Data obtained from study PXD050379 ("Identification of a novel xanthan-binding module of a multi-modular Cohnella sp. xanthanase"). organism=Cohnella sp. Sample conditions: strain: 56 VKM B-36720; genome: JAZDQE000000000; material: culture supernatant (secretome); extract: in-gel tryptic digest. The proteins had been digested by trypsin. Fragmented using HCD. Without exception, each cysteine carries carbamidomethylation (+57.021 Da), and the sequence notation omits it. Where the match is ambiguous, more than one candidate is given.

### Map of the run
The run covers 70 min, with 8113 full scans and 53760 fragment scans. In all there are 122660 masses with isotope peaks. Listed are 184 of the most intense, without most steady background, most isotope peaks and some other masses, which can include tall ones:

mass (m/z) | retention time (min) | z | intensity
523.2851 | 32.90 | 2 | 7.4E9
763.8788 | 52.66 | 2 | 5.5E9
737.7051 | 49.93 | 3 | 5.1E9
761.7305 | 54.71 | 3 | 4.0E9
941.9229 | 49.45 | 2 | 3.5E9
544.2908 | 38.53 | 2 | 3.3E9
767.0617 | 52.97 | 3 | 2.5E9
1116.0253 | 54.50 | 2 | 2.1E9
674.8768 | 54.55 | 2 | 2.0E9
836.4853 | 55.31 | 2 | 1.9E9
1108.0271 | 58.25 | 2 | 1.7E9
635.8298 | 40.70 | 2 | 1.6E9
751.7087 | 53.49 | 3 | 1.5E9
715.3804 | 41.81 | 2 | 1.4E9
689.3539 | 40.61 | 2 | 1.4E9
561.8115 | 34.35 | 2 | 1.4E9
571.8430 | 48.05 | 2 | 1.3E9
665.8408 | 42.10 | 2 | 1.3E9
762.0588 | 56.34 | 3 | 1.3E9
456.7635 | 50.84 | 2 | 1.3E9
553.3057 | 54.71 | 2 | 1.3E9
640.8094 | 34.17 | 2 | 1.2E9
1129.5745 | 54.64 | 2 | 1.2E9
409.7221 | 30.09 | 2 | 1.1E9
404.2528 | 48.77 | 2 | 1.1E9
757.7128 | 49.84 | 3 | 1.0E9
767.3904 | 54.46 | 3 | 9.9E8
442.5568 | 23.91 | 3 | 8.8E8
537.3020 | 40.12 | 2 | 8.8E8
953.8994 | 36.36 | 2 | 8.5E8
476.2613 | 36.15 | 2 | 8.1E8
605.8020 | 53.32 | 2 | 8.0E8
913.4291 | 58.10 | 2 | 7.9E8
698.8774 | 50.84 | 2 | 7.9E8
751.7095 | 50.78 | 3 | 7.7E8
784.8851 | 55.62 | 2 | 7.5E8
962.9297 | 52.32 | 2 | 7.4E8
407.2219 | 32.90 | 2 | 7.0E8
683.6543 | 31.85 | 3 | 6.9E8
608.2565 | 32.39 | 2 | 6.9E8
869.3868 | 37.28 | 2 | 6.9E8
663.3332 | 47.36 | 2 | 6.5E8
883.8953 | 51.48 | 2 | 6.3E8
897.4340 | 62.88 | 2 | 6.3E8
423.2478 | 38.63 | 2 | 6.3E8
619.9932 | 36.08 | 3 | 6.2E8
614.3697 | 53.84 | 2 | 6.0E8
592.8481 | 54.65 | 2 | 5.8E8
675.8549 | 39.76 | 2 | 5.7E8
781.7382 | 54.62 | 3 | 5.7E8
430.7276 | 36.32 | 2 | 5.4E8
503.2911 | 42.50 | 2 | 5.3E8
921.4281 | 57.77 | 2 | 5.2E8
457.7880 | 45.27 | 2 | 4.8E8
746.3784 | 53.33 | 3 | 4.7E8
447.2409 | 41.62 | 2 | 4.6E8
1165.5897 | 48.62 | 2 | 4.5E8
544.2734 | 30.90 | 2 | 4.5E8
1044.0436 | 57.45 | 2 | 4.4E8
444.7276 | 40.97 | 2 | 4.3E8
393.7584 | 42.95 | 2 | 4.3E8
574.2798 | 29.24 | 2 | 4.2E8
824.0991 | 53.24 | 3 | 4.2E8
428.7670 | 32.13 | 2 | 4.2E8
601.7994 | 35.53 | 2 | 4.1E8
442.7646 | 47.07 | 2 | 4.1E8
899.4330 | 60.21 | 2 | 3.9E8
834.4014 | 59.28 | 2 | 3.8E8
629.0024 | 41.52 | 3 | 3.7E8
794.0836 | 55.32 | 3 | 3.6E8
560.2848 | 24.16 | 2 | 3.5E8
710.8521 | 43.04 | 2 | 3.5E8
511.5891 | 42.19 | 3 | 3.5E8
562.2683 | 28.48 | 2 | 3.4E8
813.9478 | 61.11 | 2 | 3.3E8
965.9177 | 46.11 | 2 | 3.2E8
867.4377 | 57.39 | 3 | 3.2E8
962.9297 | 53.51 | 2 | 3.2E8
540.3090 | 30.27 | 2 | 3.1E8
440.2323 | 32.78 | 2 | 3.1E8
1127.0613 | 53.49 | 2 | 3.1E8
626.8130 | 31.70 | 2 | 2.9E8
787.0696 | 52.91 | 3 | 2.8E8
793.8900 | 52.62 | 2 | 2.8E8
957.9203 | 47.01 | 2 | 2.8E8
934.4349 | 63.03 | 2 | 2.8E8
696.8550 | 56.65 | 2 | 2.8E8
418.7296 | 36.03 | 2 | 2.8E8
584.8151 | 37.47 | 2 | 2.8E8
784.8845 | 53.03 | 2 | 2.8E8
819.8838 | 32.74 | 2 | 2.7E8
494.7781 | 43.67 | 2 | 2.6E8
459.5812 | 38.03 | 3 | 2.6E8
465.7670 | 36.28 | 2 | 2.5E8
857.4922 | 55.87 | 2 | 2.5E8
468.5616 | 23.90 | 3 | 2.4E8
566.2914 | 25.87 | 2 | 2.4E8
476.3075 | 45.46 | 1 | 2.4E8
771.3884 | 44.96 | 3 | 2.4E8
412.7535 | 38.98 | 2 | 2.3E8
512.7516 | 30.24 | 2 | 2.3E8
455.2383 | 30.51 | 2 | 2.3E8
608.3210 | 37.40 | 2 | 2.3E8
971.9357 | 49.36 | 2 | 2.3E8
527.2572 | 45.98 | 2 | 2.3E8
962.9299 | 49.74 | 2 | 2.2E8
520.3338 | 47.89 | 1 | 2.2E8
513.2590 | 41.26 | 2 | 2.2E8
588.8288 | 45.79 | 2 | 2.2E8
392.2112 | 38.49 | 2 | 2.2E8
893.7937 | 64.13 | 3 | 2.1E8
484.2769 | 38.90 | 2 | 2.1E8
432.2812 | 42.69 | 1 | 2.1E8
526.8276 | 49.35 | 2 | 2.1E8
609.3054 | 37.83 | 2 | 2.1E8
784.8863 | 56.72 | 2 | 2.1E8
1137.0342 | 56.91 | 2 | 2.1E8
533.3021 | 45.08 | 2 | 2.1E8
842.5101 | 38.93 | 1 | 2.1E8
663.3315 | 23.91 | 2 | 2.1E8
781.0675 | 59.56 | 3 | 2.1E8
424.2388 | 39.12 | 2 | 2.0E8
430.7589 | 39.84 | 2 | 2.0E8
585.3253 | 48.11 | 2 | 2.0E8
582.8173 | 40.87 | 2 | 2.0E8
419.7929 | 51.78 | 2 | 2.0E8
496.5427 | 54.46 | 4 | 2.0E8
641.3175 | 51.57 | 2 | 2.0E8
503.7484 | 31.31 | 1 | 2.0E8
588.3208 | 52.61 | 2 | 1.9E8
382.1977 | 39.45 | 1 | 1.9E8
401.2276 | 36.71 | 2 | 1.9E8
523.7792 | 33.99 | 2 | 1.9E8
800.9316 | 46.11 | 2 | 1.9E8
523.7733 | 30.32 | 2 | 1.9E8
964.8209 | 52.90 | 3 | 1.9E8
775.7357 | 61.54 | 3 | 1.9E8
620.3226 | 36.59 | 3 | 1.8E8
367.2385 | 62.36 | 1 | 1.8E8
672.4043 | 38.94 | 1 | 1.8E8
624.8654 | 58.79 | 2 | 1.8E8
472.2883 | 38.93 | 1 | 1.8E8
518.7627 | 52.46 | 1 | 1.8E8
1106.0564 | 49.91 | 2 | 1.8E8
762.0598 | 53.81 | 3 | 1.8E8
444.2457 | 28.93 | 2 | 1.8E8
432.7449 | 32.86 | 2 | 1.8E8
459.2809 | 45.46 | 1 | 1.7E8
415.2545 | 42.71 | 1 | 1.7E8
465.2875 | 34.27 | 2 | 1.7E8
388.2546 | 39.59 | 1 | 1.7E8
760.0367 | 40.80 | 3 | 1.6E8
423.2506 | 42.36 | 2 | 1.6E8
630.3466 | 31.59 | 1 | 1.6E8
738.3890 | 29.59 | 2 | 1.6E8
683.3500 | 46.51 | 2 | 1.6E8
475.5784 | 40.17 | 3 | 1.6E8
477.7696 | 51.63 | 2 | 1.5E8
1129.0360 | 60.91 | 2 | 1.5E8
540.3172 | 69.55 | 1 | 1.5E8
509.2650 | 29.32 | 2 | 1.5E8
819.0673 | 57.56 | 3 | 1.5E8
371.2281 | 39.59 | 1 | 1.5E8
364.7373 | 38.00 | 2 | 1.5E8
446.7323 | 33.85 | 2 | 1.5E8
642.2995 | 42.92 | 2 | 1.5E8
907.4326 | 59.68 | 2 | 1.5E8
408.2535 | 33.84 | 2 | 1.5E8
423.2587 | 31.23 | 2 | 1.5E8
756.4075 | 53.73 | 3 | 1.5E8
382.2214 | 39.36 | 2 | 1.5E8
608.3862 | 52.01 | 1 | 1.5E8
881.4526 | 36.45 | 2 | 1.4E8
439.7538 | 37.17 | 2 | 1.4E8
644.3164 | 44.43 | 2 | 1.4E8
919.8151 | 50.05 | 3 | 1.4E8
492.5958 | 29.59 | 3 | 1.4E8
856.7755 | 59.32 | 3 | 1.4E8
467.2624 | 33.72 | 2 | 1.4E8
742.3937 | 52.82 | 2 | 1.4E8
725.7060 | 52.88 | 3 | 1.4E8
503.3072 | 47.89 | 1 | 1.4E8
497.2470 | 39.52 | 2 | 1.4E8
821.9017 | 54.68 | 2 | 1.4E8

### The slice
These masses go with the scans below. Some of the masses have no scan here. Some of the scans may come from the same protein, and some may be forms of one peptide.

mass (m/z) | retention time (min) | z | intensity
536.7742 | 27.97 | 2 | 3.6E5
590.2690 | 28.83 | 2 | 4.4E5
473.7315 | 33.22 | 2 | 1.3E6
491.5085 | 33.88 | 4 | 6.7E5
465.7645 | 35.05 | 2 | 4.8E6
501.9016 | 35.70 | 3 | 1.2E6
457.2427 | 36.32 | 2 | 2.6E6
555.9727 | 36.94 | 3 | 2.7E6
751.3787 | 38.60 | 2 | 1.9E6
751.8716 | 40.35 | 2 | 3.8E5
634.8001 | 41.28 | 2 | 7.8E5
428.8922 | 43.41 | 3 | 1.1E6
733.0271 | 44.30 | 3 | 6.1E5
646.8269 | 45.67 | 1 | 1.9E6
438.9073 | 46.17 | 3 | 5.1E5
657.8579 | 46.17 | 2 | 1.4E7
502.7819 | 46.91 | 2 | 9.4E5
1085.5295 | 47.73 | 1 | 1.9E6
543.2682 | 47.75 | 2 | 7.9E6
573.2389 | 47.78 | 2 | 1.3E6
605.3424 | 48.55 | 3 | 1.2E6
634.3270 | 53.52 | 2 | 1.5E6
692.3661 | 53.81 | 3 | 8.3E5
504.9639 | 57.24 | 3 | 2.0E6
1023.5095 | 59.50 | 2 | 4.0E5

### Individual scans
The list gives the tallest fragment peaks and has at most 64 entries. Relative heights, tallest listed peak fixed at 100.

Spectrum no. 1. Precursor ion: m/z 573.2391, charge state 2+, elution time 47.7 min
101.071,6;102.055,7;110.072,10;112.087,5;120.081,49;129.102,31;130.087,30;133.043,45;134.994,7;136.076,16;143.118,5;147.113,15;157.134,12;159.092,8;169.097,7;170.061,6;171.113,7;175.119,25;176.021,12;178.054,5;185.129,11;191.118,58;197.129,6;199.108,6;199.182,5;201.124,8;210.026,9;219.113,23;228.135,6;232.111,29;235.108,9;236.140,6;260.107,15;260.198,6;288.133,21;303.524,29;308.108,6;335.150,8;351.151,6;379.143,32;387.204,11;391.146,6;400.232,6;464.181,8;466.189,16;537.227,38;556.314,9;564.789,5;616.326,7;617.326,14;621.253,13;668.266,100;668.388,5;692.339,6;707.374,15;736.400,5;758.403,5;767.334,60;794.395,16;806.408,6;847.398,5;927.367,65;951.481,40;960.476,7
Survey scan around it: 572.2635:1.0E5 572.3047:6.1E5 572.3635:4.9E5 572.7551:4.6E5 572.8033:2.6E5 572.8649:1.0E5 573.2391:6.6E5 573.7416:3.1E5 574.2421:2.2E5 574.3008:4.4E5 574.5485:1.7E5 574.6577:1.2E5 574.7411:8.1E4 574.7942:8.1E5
Explained peaks: 175.119 [y1 +R], 335.150 [y2 +C], 466.189 [y3 +M], 537.227 [y4 +A], 668.266 [y5 +M], 767.334 [y6 +V], 927.367 [y7 +C], 219.113 [b2 +AF], 379.143 [b3 +C], 191.118 [a2], 351.151 [a3], 232.111 [internal-CV-CO], 260.107 [internal-CV], 308.108 [internal-FC], 391.146 [internal-CVM], 112.087 [Imm-R-NH3], 120.081 [Imm-F], 133.043 [Imm-C(cam)]
Ranking:
- AFCVMAMCR (prob. 99%)
Source protein: Diaminopimelate decarboxylase (lysA, A0ABT6TF09, Cohnella hashimotonis)

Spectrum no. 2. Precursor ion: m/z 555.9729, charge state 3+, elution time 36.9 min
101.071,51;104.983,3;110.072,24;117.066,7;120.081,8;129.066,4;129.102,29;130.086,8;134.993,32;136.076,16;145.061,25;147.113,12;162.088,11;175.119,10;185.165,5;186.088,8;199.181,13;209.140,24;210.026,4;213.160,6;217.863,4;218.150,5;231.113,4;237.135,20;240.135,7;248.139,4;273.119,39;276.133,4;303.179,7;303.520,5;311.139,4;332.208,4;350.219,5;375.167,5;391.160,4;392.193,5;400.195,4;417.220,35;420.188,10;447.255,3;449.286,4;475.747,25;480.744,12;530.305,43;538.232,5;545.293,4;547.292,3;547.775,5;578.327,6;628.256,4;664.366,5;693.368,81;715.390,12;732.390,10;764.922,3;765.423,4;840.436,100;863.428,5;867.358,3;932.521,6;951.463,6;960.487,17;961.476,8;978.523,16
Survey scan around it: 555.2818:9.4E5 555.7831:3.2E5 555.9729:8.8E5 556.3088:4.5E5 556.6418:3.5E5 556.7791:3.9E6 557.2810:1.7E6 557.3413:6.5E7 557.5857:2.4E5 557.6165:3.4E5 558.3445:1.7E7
Explained peaks: 147.113 [y1 +K], 218.150 [y2 +A], 447.255 [y5 +SAA], 732.390 [y8 +GLD], 863.428 [y9 +M], 960.487 [y10 +P], 480.744 [y10 2+], 715.390 [y14 2+], 764.922 [y15 2+ +V], 237.135 [b2 +HV], 350.219 [b3 +L], 449.286 [b4 +V], 578.327 [b5 +E], 129.102 [y1-H2O], 130.086 [y1-NH3], 332.208 [b3-H2O], 209.140 [a2], 110.072 [Imm-H], 765.423 [y15 2+ isotope]
Ranking:
- HVLVEKPMGLDSAAAK (prob. 99%)
Source protein: Gfo/Idh/MocA family oxidoreductase (KB449_25270, A0ABT6TN53, Cohnella hashimotonis)

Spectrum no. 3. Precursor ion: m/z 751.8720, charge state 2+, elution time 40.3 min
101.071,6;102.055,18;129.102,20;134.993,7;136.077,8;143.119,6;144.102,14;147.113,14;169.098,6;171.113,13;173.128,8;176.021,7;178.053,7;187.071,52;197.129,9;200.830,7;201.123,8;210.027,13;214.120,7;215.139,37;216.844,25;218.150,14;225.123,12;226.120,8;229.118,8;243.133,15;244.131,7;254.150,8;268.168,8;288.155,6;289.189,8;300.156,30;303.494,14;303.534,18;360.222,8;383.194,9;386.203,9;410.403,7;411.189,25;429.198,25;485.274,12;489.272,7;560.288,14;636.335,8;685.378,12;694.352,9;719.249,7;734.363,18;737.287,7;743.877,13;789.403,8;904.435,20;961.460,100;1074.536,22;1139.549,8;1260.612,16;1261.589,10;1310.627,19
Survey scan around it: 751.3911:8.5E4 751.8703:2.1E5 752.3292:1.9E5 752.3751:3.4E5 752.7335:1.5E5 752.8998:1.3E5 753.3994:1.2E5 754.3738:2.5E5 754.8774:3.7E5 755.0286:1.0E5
Explained peaks: 147.113 [y1 +K], 218.150 [y2 +A], 289.189 [y3 +A], 360.222 [y4 +A], 489.272 [y5 +E], 789.403 [y9], 904.435 [y10 +N(+0.98)], 961.460 [y11 +G], 1074.536 [y12 +I], 1260.612 [y14 +GE], 243.133 [b2 +EI], 300.156 [b3 +G], 429.198 [b4 +E], 129.102 [y1-H2O], 201.123 [y2-NH3], 386.203 [y9-H2O 2+], 225.123 [b2-H2O], 411.189 [b4-H2O], 102.055 [a1], 215.139 [a2], 143.119 [internal-IG-CO], 171.113 [internal-IG], 187.071 [internal-GE], 214.120 [internal-AAA], 226.120 [internal-GSV-H2O], 229.118 [internal-VE], 244.131 [internal-GSV]
Ranking:
- EIGEIGN(+0.98)GGSVEAAAK (prob. 98%)
Source protein: Large ribosomal subunit protein uL18 (rplR, A0ABT6T9A5, Cohnella hashimotonis)

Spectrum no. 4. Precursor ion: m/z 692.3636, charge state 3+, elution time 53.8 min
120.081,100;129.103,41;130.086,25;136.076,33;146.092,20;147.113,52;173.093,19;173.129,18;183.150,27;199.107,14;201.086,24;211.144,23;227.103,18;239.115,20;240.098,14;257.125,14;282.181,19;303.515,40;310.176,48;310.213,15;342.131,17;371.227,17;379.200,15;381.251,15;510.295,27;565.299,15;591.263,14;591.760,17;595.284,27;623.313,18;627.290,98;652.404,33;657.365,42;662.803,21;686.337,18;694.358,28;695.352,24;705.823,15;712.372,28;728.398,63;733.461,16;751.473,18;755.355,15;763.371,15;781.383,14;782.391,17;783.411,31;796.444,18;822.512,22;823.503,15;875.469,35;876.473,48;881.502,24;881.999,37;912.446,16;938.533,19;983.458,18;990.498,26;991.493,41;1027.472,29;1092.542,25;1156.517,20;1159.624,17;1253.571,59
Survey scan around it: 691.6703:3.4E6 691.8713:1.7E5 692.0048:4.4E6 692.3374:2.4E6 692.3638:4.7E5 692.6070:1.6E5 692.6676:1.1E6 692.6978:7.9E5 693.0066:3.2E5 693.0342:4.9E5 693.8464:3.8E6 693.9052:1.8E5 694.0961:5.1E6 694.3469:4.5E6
Explained peaks: 147.113 [y1 +K], 379.200 [y3 +TM], 565.299 [y5 +SV], 712.372 [y6 +F], 783.411 [y7 +A], 912.446 [y8 +E], 1027.472 [y9 +D], 1156.517 [y10 +E], 1253.571 [y11 +P], 627.290 [y11 2+], 662.803 [y12 2+ +A], 371.227 [b3 +E(+14.02)KV], 652.404 [b6 +PAL], 751.473 [b7 +V], 822.512 [b8 +A], 129.103 [y1-H2O], 130.086 [y1-NH3], 694.358 [y6-H2O], 695.352 [y6-NH3], 733.461 [b7-H2O], 282.181 [internal-PAL], 342.131 [internal-PED], 381.251 [internal-VPAL], 120.081 [Imm-F]
Ranking:
- E(+14.02)KVPALVAPEDEAFSVTMK (prob. 60%)
- EK(+14.02)VPALVAPEDEAFSVTMK (prob. 30%)
Source protein: C-type cytochrome (KB449_11090, A0ABT6TF90, Cohnella hashimotonis)

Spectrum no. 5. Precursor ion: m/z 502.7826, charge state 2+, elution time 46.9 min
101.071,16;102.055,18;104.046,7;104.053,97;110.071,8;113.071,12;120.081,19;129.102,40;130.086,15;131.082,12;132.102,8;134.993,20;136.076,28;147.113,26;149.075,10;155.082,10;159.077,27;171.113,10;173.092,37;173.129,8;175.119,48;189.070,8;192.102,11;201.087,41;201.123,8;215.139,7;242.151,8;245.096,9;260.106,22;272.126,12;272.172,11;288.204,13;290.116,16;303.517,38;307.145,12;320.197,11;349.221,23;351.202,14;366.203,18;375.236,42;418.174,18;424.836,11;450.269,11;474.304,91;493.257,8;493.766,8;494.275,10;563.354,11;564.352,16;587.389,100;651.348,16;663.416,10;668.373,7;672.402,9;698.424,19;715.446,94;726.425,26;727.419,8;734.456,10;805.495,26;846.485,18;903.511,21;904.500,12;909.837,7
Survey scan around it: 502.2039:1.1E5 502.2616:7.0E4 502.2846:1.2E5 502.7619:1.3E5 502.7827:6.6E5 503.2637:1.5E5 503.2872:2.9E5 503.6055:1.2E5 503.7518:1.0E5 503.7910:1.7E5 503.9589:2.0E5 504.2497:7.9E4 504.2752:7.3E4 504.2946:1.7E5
Explained peaks: no assignments
Ranking: no peptide assigned

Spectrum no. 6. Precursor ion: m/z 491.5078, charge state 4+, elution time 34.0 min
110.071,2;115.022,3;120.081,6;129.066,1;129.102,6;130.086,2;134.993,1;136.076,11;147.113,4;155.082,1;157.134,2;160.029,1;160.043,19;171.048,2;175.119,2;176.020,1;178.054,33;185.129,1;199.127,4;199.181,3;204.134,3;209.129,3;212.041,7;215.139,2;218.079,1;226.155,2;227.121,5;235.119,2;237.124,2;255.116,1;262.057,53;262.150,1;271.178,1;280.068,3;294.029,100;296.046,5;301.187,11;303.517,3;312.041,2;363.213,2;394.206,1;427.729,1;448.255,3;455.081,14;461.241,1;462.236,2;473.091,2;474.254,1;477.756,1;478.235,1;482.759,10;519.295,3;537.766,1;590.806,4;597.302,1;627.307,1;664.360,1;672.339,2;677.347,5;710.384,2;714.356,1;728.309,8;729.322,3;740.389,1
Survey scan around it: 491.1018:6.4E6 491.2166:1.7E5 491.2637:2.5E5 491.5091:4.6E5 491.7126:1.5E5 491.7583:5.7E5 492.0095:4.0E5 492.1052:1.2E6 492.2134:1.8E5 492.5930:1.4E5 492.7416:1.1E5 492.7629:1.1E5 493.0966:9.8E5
Explained peaks: 147.113 [y1 +K], 204.134 [y2 +G], 301.187 [y3 +P], 448.255 [y4 +F], 519.295 [y5 +A], 226.155 [b2 +KP], 363.213 [b3 +H], 590.806 [b11 2+], 394.206 [b11 3+], 672.339 [b12 2+ +Y], 129.102 [y1-H2O], 130.086 [y1-NH3], 537.766 [y10-H2O 2+], 209.129 [b2-NH3], 427.729 [b8-NH3 2+], 714.356 [b13-NH3 2+], 110.071 [Imm-H], 120.081 [Imm-F], 136.076 [Imm-Y]
Ranking:
- KPHPDKPAPPDYTAFPGK (prob. 99%)
Source protein: C-type cytochrome (KB449_11090, A0ABT6TF90, Cohnella hashimotonis)

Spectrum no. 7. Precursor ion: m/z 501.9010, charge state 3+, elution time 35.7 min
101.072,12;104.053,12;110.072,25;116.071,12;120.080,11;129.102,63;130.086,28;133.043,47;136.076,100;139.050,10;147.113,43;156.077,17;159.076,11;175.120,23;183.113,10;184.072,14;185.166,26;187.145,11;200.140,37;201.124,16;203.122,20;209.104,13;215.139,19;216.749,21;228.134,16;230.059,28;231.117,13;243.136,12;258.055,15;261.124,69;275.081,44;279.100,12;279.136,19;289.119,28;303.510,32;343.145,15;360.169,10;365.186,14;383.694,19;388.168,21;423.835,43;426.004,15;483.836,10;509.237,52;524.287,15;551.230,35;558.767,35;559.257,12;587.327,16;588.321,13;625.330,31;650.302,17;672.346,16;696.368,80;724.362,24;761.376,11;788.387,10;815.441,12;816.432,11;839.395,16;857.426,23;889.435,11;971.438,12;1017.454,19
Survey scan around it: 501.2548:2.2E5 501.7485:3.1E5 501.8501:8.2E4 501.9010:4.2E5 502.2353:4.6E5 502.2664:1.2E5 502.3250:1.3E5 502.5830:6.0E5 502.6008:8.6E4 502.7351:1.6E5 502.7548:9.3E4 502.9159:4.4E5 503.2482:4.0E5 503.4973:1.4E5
Explained peaks: 147.113 [y1 +K], 365.186 [y3 +AM(+15.99)], 672.346 [y6 +GHL], 857.426 [y8 +GQ], 1017.454 [y9 +C], 509.237 [y9 2+], 558.767 [y10 2+ +V], 275.081 [b2 +CN], 388.168 [b3 +I], 129.102 [y1-H2O], 130.086 [y1-NH3], 258.055 [b2-NH3], 133.043 [a1], 360.169 [a3], 101.072 [Imm-Q], 104.053 [Imm-M], 110.072 [Imm-H]
Ranking:
- CNIVCGQGHLAM(+15.99)K (prob. 99%)
Source protein: Cupredoxin domain-containing protein (KB449_06610, A0ABT6TCS5, Cohnella hashimotonis)

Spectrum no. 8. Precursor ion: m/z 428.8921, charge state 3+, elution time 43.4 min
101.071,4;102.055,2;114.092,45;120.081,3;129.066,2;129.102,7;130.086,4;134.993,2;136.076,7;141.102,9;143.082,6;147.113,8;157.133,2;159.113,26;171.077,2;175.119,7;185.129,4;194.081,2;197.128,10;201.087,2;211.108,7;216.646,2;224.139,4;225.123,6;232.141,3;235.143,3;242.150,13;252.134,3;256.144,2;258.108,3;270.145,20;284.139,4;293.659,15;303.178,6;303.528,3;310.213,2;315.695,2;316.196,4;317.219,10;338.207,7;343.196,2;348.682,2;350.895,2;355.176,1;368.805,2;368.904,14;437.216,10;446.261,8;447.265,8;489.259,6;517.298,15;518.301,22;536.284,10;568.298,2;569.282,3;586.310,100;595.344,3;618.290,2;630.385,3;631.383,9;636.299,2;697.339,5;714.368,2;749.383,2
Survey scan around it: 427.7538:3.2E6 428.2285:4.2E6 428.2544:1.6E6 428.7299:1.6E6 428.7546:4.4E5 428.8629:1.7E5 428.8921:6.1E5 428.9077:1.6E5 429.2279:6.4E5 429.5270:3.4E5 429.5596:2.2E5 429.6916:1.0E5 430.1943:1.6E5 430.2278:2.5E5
Explained peaks: 175.119 [y1 +R], 437.216 [y3 +FD], 536.284 [y4 +V], 636.299 [b6], 749.383 [b7 +I], 120.081 [b3-H2O 2+], 618.290 [b6-H2O], 489.259 [b9-H2O 2+], 102.055 [Imm-E], 136.076 [Imm-Y]
Ranking:
- AKGYESIVFDR (prob. 90%)
Source protein: Large ribosomal subunit protein uL18 (rplR, A0ABT6T9A5, Cohnella hashimotonis)

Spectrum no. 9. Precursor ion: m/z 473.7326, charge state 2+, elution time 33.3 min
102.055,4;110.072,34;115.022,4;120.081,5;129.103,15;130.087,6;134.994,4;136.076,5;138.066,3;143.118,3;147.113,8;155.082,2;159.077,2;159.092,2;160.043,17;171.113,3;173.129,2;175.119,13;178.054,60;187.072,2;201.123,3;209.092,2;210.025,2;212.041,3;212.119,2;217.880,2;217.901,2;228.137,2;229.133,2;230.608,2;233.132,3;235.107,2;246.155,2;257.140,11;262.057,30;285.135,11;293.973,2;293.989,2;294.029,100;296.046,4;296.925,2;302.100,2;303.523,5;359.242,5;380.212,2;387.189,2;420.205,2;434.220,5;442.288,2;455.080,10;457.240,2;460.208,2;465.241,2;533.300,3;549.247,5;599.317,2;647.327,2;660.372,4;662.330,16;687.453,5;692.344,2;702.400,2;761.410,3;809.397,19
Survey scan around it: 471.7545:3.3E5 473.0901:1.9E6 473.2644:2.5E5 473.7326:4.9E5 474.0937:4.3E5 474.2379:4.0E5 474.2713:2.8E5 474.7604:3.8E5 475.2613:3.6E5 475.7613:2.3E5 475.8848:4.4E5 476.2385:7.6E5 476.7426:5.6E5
Explained peaks: 175.119 [y1 +R], 434.220 [y3 +CV], 549.247 [y4 +D], 662.330 [y5 +L], 809.397 [y6 +F], 285.135 [b2 +HF], 380.212 [b3-H2O], 257.140 [a2], 110.072 [Imm-H], 120.081 [Imm-F]
Ranking:
- HFLDCVR (prob. 98%)
Source protein: a variant or close relative of Gfo/Idh/MocA family oxidoreductase (KB449_25270, A0ABT6TN53, Cohnella hashimotonis)

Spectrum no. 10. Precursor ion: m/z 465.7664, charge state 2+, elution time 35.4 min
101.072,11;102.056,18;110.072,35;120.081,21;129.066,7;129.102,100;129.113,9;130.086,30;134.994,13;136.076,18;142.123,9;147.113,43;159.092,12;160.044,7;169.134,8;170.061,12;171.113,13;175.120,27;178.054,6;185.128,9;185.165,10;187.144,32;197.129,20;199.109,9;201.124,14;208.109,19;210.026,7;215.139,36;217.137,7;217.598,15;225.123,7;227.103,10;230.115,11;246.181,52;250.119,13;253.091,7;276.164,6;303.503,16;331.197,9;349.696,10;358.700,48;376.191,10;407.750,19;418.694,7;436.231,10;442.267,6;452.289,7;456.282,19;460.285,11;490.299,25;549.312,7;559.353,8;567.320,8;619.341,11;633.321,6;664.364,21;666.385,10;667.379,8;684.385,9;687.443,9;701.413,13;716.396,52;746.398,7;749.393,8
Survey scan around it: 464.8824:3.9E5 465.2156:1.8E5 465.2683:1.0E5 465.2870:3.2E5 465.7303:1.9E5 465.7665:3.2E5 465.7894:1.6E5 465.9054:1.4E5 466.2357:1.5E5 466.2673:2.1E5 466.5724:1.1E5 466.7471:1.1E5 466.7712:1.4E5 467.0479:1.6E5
Explained peaks: no assignments
Ranking: unassigned

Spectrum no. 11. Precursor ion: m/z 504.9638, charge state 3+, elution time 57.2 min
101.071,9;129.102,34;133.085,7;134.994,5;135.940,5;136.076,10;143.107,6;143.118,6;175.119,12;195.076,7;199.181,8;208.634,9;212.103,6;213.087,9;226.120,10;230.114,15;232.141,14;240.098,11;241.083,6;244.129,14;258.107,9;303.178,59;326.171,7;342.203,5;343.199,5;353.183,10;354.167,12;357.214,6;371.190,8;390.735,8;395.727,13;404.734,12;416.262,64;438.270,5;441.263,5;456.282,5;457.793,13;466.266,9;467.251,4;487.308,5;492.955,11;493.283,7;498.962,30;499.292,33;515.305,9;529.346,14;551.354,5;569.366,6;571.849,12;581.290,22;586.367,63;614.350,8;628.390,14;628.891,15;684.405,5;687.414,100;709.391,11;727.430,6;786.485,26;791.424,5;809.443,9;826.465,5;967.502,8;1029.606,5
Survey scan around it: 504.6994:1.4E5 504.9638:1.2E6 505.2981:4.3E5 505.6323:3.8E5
Explained peaks: 175.119 [y1 +R], 232.141 [y2 +G], 303.178 [y3 +A], 416.262 [y4 +L], 208.634 [y4 2+], 529.346 [y5 +L], 586.367 [y6 +G], 687.414 [y7 +T], 786.485 [y8 +V], 457.793 [y9 2+ +K], 1029.606 [y10 +D], 515.305 [y10 2+], 571.849 [y11 2+ +L], 628.390 [y12 2+ +L], 258.107 [b2 +QE], 371.190 [b3 +L], 826.465 [b7], 684.405 [y13-NH3 2+], 240.098 [b2-H2O], 241.083 [b2-NH3], 353.183 [b3-H2O], 354.167 [b3-NH3], 466.266 [b4-H2O], 467.251 [b4-NH3], 581.290 [b5-H2O], 709.391 [b6-H2O], 809.443 [b7-NH3], 404.734 [b7-H2O 2+], 967.502 [b9-NH3], 101.071 [a1], 230.114 [a2], 343.199 [a3], 498.962 [precursor-H2O 3+], 499.292 [precursor-NH3 3+], 244.129 [internal-DK], 342.203 [internal-LLD], 357.214 [internal-LDK], 456.282 [internal-LDKV], 628.891 [y12 2+ isotope]
Ranking:
- QELLDKVTGLLAGR (prob. 99%)
Source protein: ATP-dependent zinc metalloprotease FtsH (ftsH, A0ABT6TR96, Cohnella hashimotonis)

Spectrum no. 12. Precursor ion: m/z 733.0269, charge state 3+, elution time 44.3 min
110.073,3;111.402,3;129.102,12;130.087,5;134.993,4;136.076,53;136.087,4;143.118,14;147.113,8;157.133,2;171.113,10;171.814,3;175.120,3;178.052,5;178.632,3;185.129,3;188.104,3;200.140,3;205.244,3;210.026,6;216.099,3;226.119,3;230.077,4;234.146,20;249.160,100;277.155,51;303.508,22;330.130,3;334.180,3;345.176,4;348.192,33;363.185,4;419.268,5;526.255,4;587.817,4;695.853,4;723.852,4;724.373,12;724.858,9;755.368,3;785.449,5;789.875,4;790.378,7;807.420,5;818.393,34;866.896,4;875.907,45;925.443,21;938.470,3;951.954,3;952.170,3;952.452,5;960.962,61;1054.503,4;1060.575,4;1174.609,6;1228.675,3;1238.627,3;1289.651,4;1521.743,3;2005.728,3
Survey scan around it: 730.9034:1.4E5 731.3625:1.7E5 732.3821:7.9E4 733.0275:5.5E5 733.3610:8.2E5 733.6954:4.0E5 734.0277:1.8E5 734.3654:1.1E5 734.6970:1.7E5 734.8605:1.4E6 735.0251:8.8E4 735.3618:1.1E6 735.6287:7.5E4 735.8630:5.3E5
Explained peaks: 147.113 [y1 +K], 234.146 [y2 +S], 363.185 [y3 +E], 526.255 [y4 +Y], 807.420 [y7 +PAL], 1060.575 [y9 +PR], 1174.609 [y10 +N], 587.817 [y10 2+], 1289.651 [y11 +D], 695.853 [y12 2+ +T], 1521.743 [y13 +M], 789.875 [y14 2+ +G], 818.393 [y15 2+ +G], 875.907 [y16 2+ +D], 925.443 [y17 2+ +V], 960.962 [y18 2+ +A], 277.155 [b2 +YI], 348.192 [b3 +A], 129.102 [y1-H2O], 130.087 [y1-NH3], 345.176 [y3-H2O], 866.896 [y16-H2O 2+], 951.954 [y18-H2O 2+], 952.452 [y18-NH3 2+], 249.160 [a2], 143.118 [internal-AV-CO], 157.133 [internal-IA-CO], 171.113 [internal-AV], 185.129 [internal-IA], 230.077 [internal-DN], 136.076 [Imm-Y], 790.378 [y14 2+ isotope]
Ranking:
- YIAVDGGMTDNPRPALYESK (prob. 99%)
Source protein: Diaminopimelate decarboxylase (lysA, A0ABT6TF09, Cohnella hashimotonis)

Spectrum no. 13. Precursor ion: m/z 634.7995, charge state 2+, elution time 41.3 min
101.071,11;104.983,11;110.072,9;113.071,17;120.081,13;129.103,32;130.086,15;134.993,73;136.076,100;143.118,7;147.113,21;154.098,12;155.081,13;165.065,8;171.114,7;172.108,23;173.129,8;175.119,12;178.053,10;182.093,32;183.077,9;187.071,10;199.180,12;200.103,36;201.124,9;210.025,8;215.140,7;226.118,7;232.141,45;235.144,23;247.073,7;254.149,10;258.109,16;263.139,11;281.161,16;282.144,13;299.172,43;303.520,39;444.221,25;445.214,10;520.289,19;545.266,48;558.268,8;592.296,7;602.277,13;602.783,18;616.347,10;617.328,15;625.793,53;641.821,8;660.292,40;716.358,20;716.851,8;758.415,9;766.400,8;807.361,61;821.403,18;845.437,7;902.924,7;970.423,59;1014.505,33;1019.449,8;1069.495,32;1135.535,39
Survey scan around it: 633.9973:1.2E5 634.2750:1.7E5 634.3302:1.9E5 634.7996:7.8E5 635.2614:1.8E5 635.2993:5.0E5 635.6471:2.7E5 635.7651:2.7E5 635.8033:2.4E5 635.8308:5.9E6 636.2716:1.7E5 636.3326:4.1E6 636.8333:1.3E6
Explained peaks: 175.119 [y1 +R], 232.141 [y2 +G], 444.221 [y4 +PD], 545.266 [y5 +T], 660.292 [y6 +D], 807.361 [y7 +F], 970.423 [y8 +Y], 1069.495 [y9 +V], 200.103 [b2 +QA], 299.172 [b3 +V], 182.093 [b2-H2O], 183.077 [b2-NH3], 281.161 [b3-H2O], 282.144 [b3-NH3], 445.214 [b4-NH3], 1019.449 [b9-H2O], 101.071 [a1], 172.108 [a2], 625.793 [precursor-H2O 2+], 143.118 [internal-AV-CO], 171.114 [internal-AV], 235.144 [internal-VY-CO], 263.139 [internal-VY], 120.081 [Imm-F], 136.076 [Imm-Y]
Ranking:
- QAVYFDTPDGR (prob. 99%)
Source protein: Glycerol-3-phosphate dehydrogenase (KB449_13470, A0ABT6TGY3, Cohnella hashimotonis)

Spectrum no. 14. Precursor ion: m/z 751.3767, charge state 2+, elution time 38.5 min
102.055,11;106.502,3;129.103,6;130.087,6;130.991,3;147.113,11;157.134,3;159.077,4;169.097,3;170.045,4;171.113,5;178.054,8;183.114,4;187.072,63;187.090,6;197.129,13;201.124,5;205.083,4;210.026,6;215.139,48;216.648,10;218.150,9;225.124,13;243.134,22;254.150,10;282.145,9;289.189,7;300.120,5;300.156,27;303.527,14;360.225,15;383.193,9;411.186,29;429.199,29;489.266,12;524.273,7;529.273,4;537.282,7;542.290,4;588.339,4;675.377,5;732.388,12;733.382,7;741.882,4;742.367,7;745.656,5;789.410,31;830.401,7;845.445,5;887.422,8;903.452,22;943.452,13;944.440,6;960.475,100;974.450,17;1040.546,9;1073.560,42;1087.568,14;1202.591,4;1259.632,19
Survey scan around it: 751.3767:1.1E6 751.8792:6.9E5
Compared with scan 3, the neutral mass is about 0.99 Da lighter. Recurring here: scan 3's b3, b4, y1, y2, y3, y4, y5 and y9. Moved by the same mass: that scan's y10 to 903.452, y11 to 960.475, y12 to 1073.560, y14 to 1259.632.
Explained peaks: 147.113 [y1 +K], 218.150 [y2 +A], 289.189 [y3 +A], 360.225 [y4 +A], 489.266 [y5 +E], 588.339 [y6 +V], 675.377 [y7 +S], 732.388 [y8 +G], 789.410 [y9 +G], 903.452 [y10 +N], 960.475 [y11 +G], 1073.560 [y12 +I], 537.282 [y12 2+], 1202.591 [y13 +E], 1259.632 [y14 +G], 243.134 [b2 +EI], 300.156 [b3 +G], 429.199 [b4 +E], 542.290 [b5 +I], 129.103 [y1-H2O], 130.087 [y1-NH3], 201.124 [y2-NH3], 943.452 [y11-NH3], 225.124 [b2-H2O], 282.145 [b3-H2O], 411.186 [b4-H2O], 524.273 [b5-H2O], 102.055 [a1], 215.139 [a2], 742.367 [precursor-H2O 2+], 159.077 [internal-GE-CO], 171.113 [internal-IG], 187.072 [internal-GE]
Ranking:
- EIGEIGNGGSVEAAAK (prob. 99%)
Source protein: Large ribosomal subunit protein uL18 (rplR, A0ABT6T9A5, Cohnella hashimotonis)

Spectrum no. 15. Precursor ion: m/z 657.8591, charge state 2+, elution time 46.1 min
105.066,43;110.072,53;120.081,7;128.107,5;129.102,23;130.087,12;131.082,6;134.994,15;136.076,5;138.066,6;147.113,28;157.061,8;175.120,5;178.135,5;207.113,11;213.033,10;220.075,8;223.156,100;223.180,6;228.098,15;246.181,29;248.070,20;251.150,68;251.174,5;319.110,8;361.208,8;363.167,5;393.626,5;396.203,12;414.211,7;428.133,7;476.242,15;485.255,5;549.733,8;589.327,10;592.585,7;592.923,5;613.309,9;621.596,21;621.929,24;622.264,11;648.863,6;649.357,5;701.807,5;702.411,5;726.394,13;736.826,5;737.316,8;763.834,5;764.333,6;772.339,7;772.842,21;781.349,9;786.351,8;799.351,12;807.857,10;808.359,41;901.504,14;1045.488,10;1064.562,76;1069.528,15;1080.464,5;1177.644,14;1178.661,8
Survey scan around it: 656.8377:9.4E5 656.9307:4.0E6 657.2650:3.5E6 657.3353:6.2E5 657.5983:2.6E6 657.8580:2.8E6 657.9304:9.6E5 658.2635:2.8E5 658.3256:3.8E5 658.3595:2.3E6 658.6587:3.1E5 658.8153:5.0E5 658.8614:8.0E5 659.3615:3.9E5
Explained peaks: 147.113 [y1 +K], 246.181 [y2 +V], 361.208 [y3 +D], 476.242 [y4 +D], 589.327 [y5 +I], 702.411 [y6 +L], 901.504 [y8 +AQ], 1064.562 [y9 +Y], 1177.644 [y10 +I], 251.150 [b2 +HI], 414.211 [b3 +Y], 485.255 [b4 +A], 613.309 [b5 +Q], 726.394 [b6 +L], 1069.528 [b9 +IDD], 129.102 [y1-H2O], 130.087 [y1-NH3], 396.203 [b3-H2O], 223.156 [a2], 648.863 [precursor-H2O 2+], 363.167 [internal-YAQ], 110.072 [Imm-H], 136.076 [Imm-Y]
Ranking:
- HIYAQLIDDVK (prob. 99%)
Source protein: Large ribosomal subunit protein uL18 (rplR, A0ABT6T9A5, Cohnella hashimotonis)

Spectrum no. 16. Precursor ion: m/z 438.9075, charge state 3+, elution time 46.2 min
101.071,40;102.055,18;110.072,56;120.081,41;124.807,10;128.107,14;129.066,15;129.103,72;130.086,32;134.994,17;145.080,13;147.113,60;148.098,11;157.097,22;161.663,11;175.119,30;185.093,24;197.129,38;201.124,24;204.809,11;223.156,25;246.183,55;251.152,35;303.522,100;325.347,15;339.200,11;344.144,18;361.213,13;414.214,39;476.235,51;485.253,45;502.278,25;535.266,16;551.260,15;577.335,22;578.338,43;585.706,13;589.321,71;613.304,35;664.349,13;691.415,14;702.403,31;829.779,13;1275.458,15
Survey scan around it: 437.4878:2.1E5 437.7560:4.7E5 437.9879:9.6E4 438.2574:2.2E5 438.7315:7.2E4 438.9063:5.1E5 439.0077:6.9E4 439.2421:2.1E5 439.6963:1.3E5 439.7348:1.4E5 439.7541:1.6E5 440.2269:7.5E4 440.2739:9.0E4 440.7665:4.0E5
The same neutral mass as scan 15, at another charge and at about the same time. Recurring here: scan 15's b4, b5, y1, y2, y3, y4, y5 and y6.
Explained peaks: 147.113 [y1 +K], 246.183 [y2 +V], 361.213 [y3 +D], 476.235 [y4 +D], 589.321 [y5 +I], 702.403 [y6 +L], 251.152 [b2 +HI], 414.214 [b3 +Y], 485.253 [b4 +A], 613.304 [b5 +Q], 535.266 [b9 2+], 129.103 [y1-H2O], 130.086 [y1-NH3], 223.156 [a2], 344.144 [internal-IDD], 101.071 [Imm-Q], 110.072 [Imm-H]
Ranking:
- HIYAQLIDDVK (prob. 99%)
Source protein: Large ribosomal subunit protein uL18 (rplR, A0ABT6T9A5, Cohnella hashimotonis)

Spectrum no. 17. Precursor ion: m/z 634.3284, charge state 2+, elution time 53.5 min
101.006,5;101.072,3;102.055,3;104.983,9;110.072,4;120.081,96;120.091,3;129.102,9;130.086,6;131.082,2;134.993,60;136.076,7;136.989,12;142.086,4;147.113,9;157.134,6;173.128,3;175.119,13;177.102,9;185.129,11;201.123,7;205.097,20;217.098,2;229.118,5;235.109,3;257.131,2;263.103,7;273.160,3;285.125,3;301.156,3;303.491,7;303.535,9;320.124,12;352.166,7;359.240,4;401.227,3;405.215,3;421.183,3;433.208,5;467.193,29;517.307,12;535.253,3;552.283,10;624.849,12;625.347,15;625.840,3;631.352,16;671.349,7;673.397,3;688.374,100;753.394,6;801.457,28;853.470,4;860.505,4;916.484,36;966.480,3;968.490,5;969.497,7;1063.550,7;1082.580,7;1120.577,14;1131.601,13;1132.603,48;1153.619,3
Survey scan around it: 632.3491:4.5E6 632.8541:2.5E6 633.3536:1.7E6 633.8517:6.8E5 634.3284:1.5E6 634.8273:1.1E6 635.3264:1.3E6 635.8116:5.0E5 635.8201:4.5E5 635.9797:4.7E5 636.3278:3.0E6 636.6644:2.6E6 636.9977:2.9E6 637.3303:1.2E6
Explained peaks: 175.119 [y1 +R], 359.240 [y3 +AL], 517.307 [y5 +GT], 631.352 [y6 +N], 688.374 [y7 +G], 801.457 [y8 +I], 916.484 [y9 +D], 1063.550 [y10 +F], 1120.577 [y11 +G], 205.097 [b2 +FG], 352.166 [b3 +F], 467.193 [b4 +D], 671.349 [y7-NH3], 552.283 [y11-NH3 2+], 177.102 [a2], 157.134 [internal-AL-CO], 185.129 [internal-AL], 201.123 [internal-DI-CO], 229.118 [internal-DI], 235.109 [internal-FD-CO], 263.103 [internal-FD], 320.124 [internal-GFD], 433.208 [internal-GFDI], 120.081 [Imm-F]
Ranking:
- FGFDIGNGTALR (prob. 99%)
Source protein: Diaminopimelate decarboxylase (lysA, A0ABT6TF09, Cohnella hashimotonis)

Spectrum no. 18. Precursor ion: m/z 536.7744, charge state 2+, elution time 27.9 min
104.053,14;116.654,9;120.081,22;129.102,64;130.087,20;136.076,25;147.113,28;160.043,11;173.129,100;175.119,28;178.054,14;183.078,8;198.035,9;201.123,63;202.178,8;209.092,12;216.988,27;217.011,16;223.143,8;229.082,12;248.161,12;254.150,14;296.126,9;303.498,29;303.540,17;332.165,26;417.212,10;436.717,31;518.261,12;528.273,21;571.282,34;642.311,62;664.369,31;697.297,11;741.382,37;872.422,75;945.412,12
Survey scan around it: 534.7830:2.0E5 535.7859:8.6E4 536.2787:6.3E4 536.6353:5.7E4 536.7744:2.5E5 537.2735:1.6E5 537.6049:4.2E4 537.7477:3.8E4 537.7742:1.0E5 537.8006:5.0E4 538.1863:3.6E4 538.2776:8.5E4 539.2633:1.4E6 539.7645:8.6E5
Explained peaks: 175.119 [y1 +R], 571.282 [y4 +HQM], 642.311 [y5 +A], 741.382 [y6 +V], 872.422 [y7 +M], 436.717 [y7 2+], 201.123 [b2 +TV], 332.165 [b3 +M], 173.129 [a2], 104.053 [Imm-M]
Ranking:
- TVMVAHQMR (prob. 98%)
Source protein: Gfo/Idh/MocA family oxidoreductase (KB449_25270, A0ABT6TN53, Cohnella hashimotonis)

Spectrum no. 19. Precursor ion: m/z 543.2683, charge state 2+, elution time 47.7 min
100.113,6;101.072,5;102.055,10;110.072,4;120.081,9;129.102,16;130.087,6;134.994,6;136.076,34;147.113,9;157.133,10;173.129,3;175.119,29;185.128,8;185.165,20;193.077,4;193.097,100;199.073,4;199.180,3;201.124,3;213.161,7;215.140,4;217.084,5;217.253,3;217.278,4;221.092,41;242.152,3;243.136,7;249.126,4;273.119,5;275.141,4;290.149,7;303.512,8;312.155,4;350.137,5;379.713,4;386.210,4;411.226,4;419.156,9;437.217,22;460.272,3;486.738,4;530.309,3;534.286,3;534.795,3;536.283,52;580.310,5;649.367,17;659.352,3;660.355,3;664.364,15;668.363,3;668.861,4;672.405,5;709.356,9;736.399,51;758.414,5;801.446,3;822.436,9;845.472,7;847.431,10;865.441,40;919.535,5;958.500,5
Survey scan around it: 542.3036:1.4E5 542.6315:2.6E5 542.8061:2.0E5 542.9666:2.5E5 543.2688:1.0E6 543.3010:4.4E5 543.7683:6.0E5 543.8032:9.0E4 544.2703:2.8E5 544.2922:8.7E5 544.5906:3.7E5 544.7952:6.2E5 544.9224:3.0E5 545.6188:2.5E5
Against scan 8, this peptide measures about 199.13 Da lighter. Recurring here: that scan's y1, y3 and y4.
Explained peaks: 175.119 [y1 +R], 290.149 [y2 +D], 437.217 [y3 +F], 536.283 [y4 +V], 649.367 [y5 +I], 736.399 [y6 +S], 865.441 [y7 +E], 221.092 [b2 +GY], 350.137 [b3 +E], 273.119 [y2-NH3], 847.431 [y7-H2O], 419.156 [b4-H2O], 193.097 [a2], 173.129 [internal-SI-CO], 185.165 [internal-IV-CO], 199.073 [internal-ES-H2O], 201.124 [internal-SI], 213.161 [internal-IV], 217.084 [internal-ES], 102.055 [Imm-E], 120.081 [Imm-F], 136.076 [Imm-Y]
Ranking:
- GYESIVFDR (prob. 99%)
Source protein: Large ribosomal subunit protein uL18 (rplR, A0ABT6T9A5, Cohnella hashimotonis)

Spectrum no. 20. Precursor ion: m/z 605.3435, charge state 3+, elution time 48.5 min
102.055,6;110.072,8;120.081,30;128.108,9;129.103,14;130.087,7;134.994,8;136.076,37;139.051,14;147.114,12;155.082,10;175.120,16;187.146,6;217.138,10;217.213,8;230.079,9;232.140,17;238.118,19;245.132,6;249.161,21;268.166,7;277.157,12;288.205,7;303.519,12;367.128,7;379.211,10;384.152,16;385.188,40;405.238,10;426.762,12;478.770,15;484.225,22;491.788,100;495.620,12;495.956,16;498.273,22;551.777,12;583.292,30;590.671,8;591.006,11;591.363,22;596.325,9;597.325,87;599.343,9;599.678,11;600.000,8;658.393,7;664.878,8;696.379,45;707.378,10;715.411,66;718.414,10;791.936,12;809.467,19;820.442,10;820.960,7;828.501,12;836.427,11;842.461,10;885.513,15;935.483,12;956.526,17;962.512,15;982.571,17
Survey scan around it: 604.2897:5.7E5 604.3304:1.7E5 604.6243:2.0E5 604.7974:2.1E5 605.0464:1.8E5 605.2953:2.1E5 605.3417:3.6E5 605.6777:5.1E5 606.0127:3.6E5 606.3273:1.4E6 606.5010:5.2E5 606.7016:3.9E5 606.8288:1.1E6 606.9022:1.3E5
Explained peaks: no assignments
Ranking: unassigned

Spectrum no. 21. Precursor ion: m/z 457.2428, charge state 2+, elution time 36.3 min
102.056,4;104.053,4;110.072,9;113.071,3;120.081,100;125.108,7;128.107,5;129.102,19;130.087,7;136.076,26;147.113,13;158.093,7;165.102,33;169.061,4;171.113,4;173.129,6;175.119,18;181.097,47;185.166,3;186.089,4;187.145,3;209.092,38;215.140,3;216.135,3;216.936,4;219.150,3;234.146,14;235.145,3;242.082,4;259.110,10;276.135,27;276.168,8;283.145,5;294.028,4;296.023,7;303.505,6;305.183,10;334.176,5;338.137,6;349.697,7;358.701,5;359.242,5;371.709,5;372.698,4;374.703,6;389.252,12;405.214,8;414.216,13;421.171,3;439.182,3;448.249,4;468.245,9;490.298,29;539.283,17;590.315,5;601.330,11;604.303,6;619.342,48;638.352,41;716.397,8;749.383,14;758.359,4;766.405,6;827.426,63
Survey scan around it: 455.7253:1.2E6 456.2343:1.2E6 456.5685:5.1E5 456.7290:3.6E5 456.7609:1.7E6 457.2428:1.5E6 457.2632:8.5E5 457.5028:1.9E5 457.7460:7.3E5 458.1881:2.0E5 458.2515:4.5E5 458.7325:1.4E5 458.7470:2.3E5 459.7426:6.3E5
Explained peaks: 147.113 [y1 +K], 234.146 [y2 +S], 305.183 [y3 +A], 468.245 [y4 +Y], 539.283 [y5 +A], 638.352 [y6 +V], 766.405 [y7 +Q], 276.135 [b2 +FQ], 129.102 [y1-H2O], 130.087 [y1-NH3], 216.135 [y2-H2O], 749.383 [y7-NH3], 374.703 [y7-H2O 2+], 259.110 [b2-NH3], 334.176 [internal-VAY], 405.214 [internal-VAYA], 120.081 [Imm-F], 136.076 [Imm-Y]
Ranking:
- FQVAYASK (prob. 99%)
Source protein: Diaminopimelate decarboxylase (lysA, A0ABT6TF09, Cohnella hashimotonis)

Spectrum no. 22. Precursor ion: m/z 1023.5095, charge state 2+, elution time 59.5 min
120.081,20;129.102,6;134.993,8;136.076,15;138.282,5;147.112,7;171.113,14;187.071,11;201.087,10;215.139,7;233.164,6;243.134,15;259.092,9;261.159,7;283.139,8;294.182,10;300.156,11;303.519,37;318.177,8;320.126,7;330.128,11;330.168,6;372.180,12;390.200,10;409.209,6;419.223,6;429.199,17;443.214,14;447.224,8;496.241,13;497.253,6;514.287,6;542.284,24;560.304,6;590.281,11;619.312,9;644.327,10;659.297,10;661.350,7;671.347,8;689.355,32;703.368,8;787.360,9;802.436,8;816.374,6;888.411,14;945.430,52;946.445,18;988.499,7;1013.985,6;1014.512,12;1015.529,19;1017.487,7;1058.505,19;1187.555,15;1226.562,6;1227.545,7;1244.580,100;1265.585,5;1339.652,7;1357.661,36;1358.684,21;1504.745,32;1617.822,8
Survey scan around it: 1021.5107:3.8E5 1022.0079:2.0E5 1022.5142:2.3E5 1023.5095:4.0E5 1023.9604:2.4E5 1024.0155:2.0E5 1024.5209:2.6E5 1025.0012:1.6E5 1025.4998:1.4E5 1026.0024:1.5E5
Explained peaks: 147.112 [y1 +K], 294.182 [y2 +F], 409.209 [y3 +D], 496.241 [y4 +S], 659.297 [y5 +Y], 787.360 [y7 +GA], 888.411 [y8 +T], 945.430 [y9 +G], 1058.505 [y10 +I], 1187.555 [y11 +E], 1244.580 [y12 +G], 1357.661 [y13 +I], 1504.745 [y14 +F], 1617.822 [y15 +L], 171.113 [b2 +VA], 300.156 [b3 +E], 429.199 [b4 +E], 542.284 [b5 +L], 689.355 [b6 +F], 802.436 [b7 +I], 988.499 [b9 +GE], 129.102 [y1-H2O], 1226.562 [y12-H2O], 1227.545 [y12-NH3], 1339.652 [y13-H2O], 671.347 [b6-H2O], 514.287 [a5], 1014.512 [precursor-H2O 2+], 187.071 [internal-GE], 201.087 [internal-AE], 215.139 [internal-EL-CO], 233.164 [internal-LF-CO], 243.134 [internal-EL], 259.092 [internal-EE], 261.159 [internal-LF], 330.128 [internal-AEE], 372.180 [internal-EEL], 390.200 [internal-ELF], 443.214 [internal-AEEL], 447.224 [internal-FIGE], 120.081 [Imm-F], 136.076 [Imm-Y]
Ranking:
- VAEELFIGEIGTGAYSDFK (prob. 99%)
Source protein: ATP-dependent zinc metalloprotease FtsH (ftsH, A0ABT6TR96, Cohnella hashimotonis)

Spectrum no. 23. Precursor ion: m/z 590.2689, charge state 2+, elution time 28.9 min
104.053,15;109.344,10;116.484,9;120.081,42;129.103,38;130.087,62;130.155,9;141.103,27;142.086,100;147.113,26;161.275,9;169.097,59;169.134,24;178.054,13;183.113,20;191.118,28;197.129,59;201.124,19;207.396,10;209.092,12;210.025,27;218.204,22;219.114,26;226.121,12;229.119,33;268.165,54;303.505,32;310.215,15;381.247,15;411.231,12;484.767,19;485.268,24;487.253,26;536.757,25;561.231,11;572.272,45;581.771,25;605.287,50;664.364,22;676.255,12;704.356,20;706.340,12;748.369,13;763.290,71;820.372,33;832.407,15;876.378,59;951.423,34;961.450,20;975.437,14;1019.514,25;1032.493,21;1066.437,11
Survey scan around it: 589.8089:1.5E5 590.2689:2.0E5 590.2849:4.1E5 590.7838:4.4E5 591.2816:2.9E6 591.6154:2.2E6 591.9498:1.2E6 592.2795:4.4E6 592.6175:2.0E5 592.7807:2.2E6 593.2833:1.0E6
Explained peaks: 147.113 [y1 +K], 605.287 [y6], 706.340 [y7 +T], 820.372 [y8 +N], 951.423 [y9 +M], 1066.437 [y10 +D], 229.119 [b2 +LD], 129.103 [y1-H2O], 130.087 [y1-NH3], 201.124 [a2], 104.053 [Imm-M]
Ranking:
- LDMNTAQGSDK (prob. 99%)
Source protein: ABC transporter substrate-binding protein (KB449_18000, A0ABT6TJ64, Cohnella hashimotonis)

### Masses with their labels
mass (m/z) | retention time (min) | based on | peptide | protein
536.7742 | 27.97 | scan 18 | TVMVAHQMR | Gfo/Idh/MocA family oxidoreductase (A0ABT6TN53)
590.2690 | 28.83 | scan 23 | LDMNTAQGSDK | ABC transporter substrate-binding protein (A0ABT6TJ64)
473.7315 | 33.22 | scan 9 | HFLDCVR | a variant or close relative of Gfo/Idh/MocA family oxidoreductase (A0ABT6TN53)
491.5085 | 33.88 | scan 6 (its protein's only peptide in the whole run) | KPHPDKPAPPDYTAFPGK | C-type cytochrome (A0ABT6TF90) (rests on one peptide)
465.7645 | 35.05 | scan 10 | unlabelled | -
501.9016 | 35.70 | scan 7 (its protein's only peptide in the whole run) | CNIVCGQGHLAM(+15.99)K | Cupredoxin domain-containing protein (A0ABT6TCS5) (rests on one peptide)
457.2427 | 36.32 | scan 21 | FQVAYASK | lysA
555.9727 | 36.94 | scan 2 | HVLVEKPMGLDSAAAK | Gfo/Idh/MocA family oxidoreductase (A0ABT6TN53)
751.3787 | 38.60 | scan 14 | EIGEIGNGGSVEAAAK | rplR
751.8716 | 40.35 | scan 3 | EIGEIGN(+0.98)GGSVEAAAK | rplR
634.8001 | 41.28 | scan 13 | QAVYFDTPDGR | Glycerol-3-phosphate dehydrogenase (A0ABT6TGY3)
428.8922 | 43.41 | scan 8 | AKGYESIVFDR | rplR
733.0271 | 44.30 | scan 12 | YIAVDGGMTDNPRPALYESK | lysA
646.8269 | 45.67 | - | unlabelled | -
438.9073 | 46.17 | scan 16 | HIYAQLIDDVK | rplR
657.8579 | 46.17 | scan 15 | HIYAQLIDDVK | rplR
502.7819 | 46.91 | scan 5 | unlabelled | -
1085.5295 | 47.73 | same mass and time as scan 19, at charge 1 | GYESIVFDR | rplR
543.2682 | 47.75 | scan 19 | GYESIVFDR | rplR
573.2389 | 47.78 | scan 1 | AFCVMAMCR | lysA
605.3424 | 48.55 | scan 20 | unlabelled | -
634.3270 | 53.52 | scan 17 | FGFDIGNGTALR | lysA
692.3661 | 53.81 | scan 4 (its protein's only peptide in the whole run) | E(+14.02)KVPALVAPEDEAFSVTMK (site uncertain) | C-type cytochrome (A0ABT6TF90) (rests on one peptide)
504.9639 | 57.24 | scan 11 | QELLDKVTGLLAGR | ftsH
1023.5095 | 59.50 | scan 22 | VAEELFIGEIGTGAYSDFK | ftsH

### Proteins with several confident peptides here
- Scans 1, 12, 17 and 21: 4 peptides of Diaminopimelate decarboxylase (lysA, A0ABT6TF09, Cohnella hashimotonis). These scans cover residues 59-75, 177-188 and 318-337 of its 443 residues.
- Scans 2, 9 and 18: 3 peptides of Gfo/Idh/MocA family oxidoreductase (KB449_25270, A0ABT6TN53, Cohnella hashimotonis) or of its close relatives.
- Scans 3, 8, 14, 15, 16 and 19: 4 peptides of Large ribosomal subunit protein uL18 (rplR, A0ABT6T9A5, Cohnella hashimotonis). These scans cover residues 39-49, 62-77 and 88-98 of its 121 residues.
- Scans 4 and 6: 2 peptides of C-type cytochrome (KB449_11090, A0ABT6TF90, Cohnella hashimotonis). These scans cover residues 22-39 and 202-220 of its 289 residues.
- Scans 11 and 22: 2 peptides of ATP-dependent zinc metalloprotease FtsH (ftsH, A0ABT6TR96, Cohnella hashimotonis). These scans cover residues 476-508 of its 672 residues.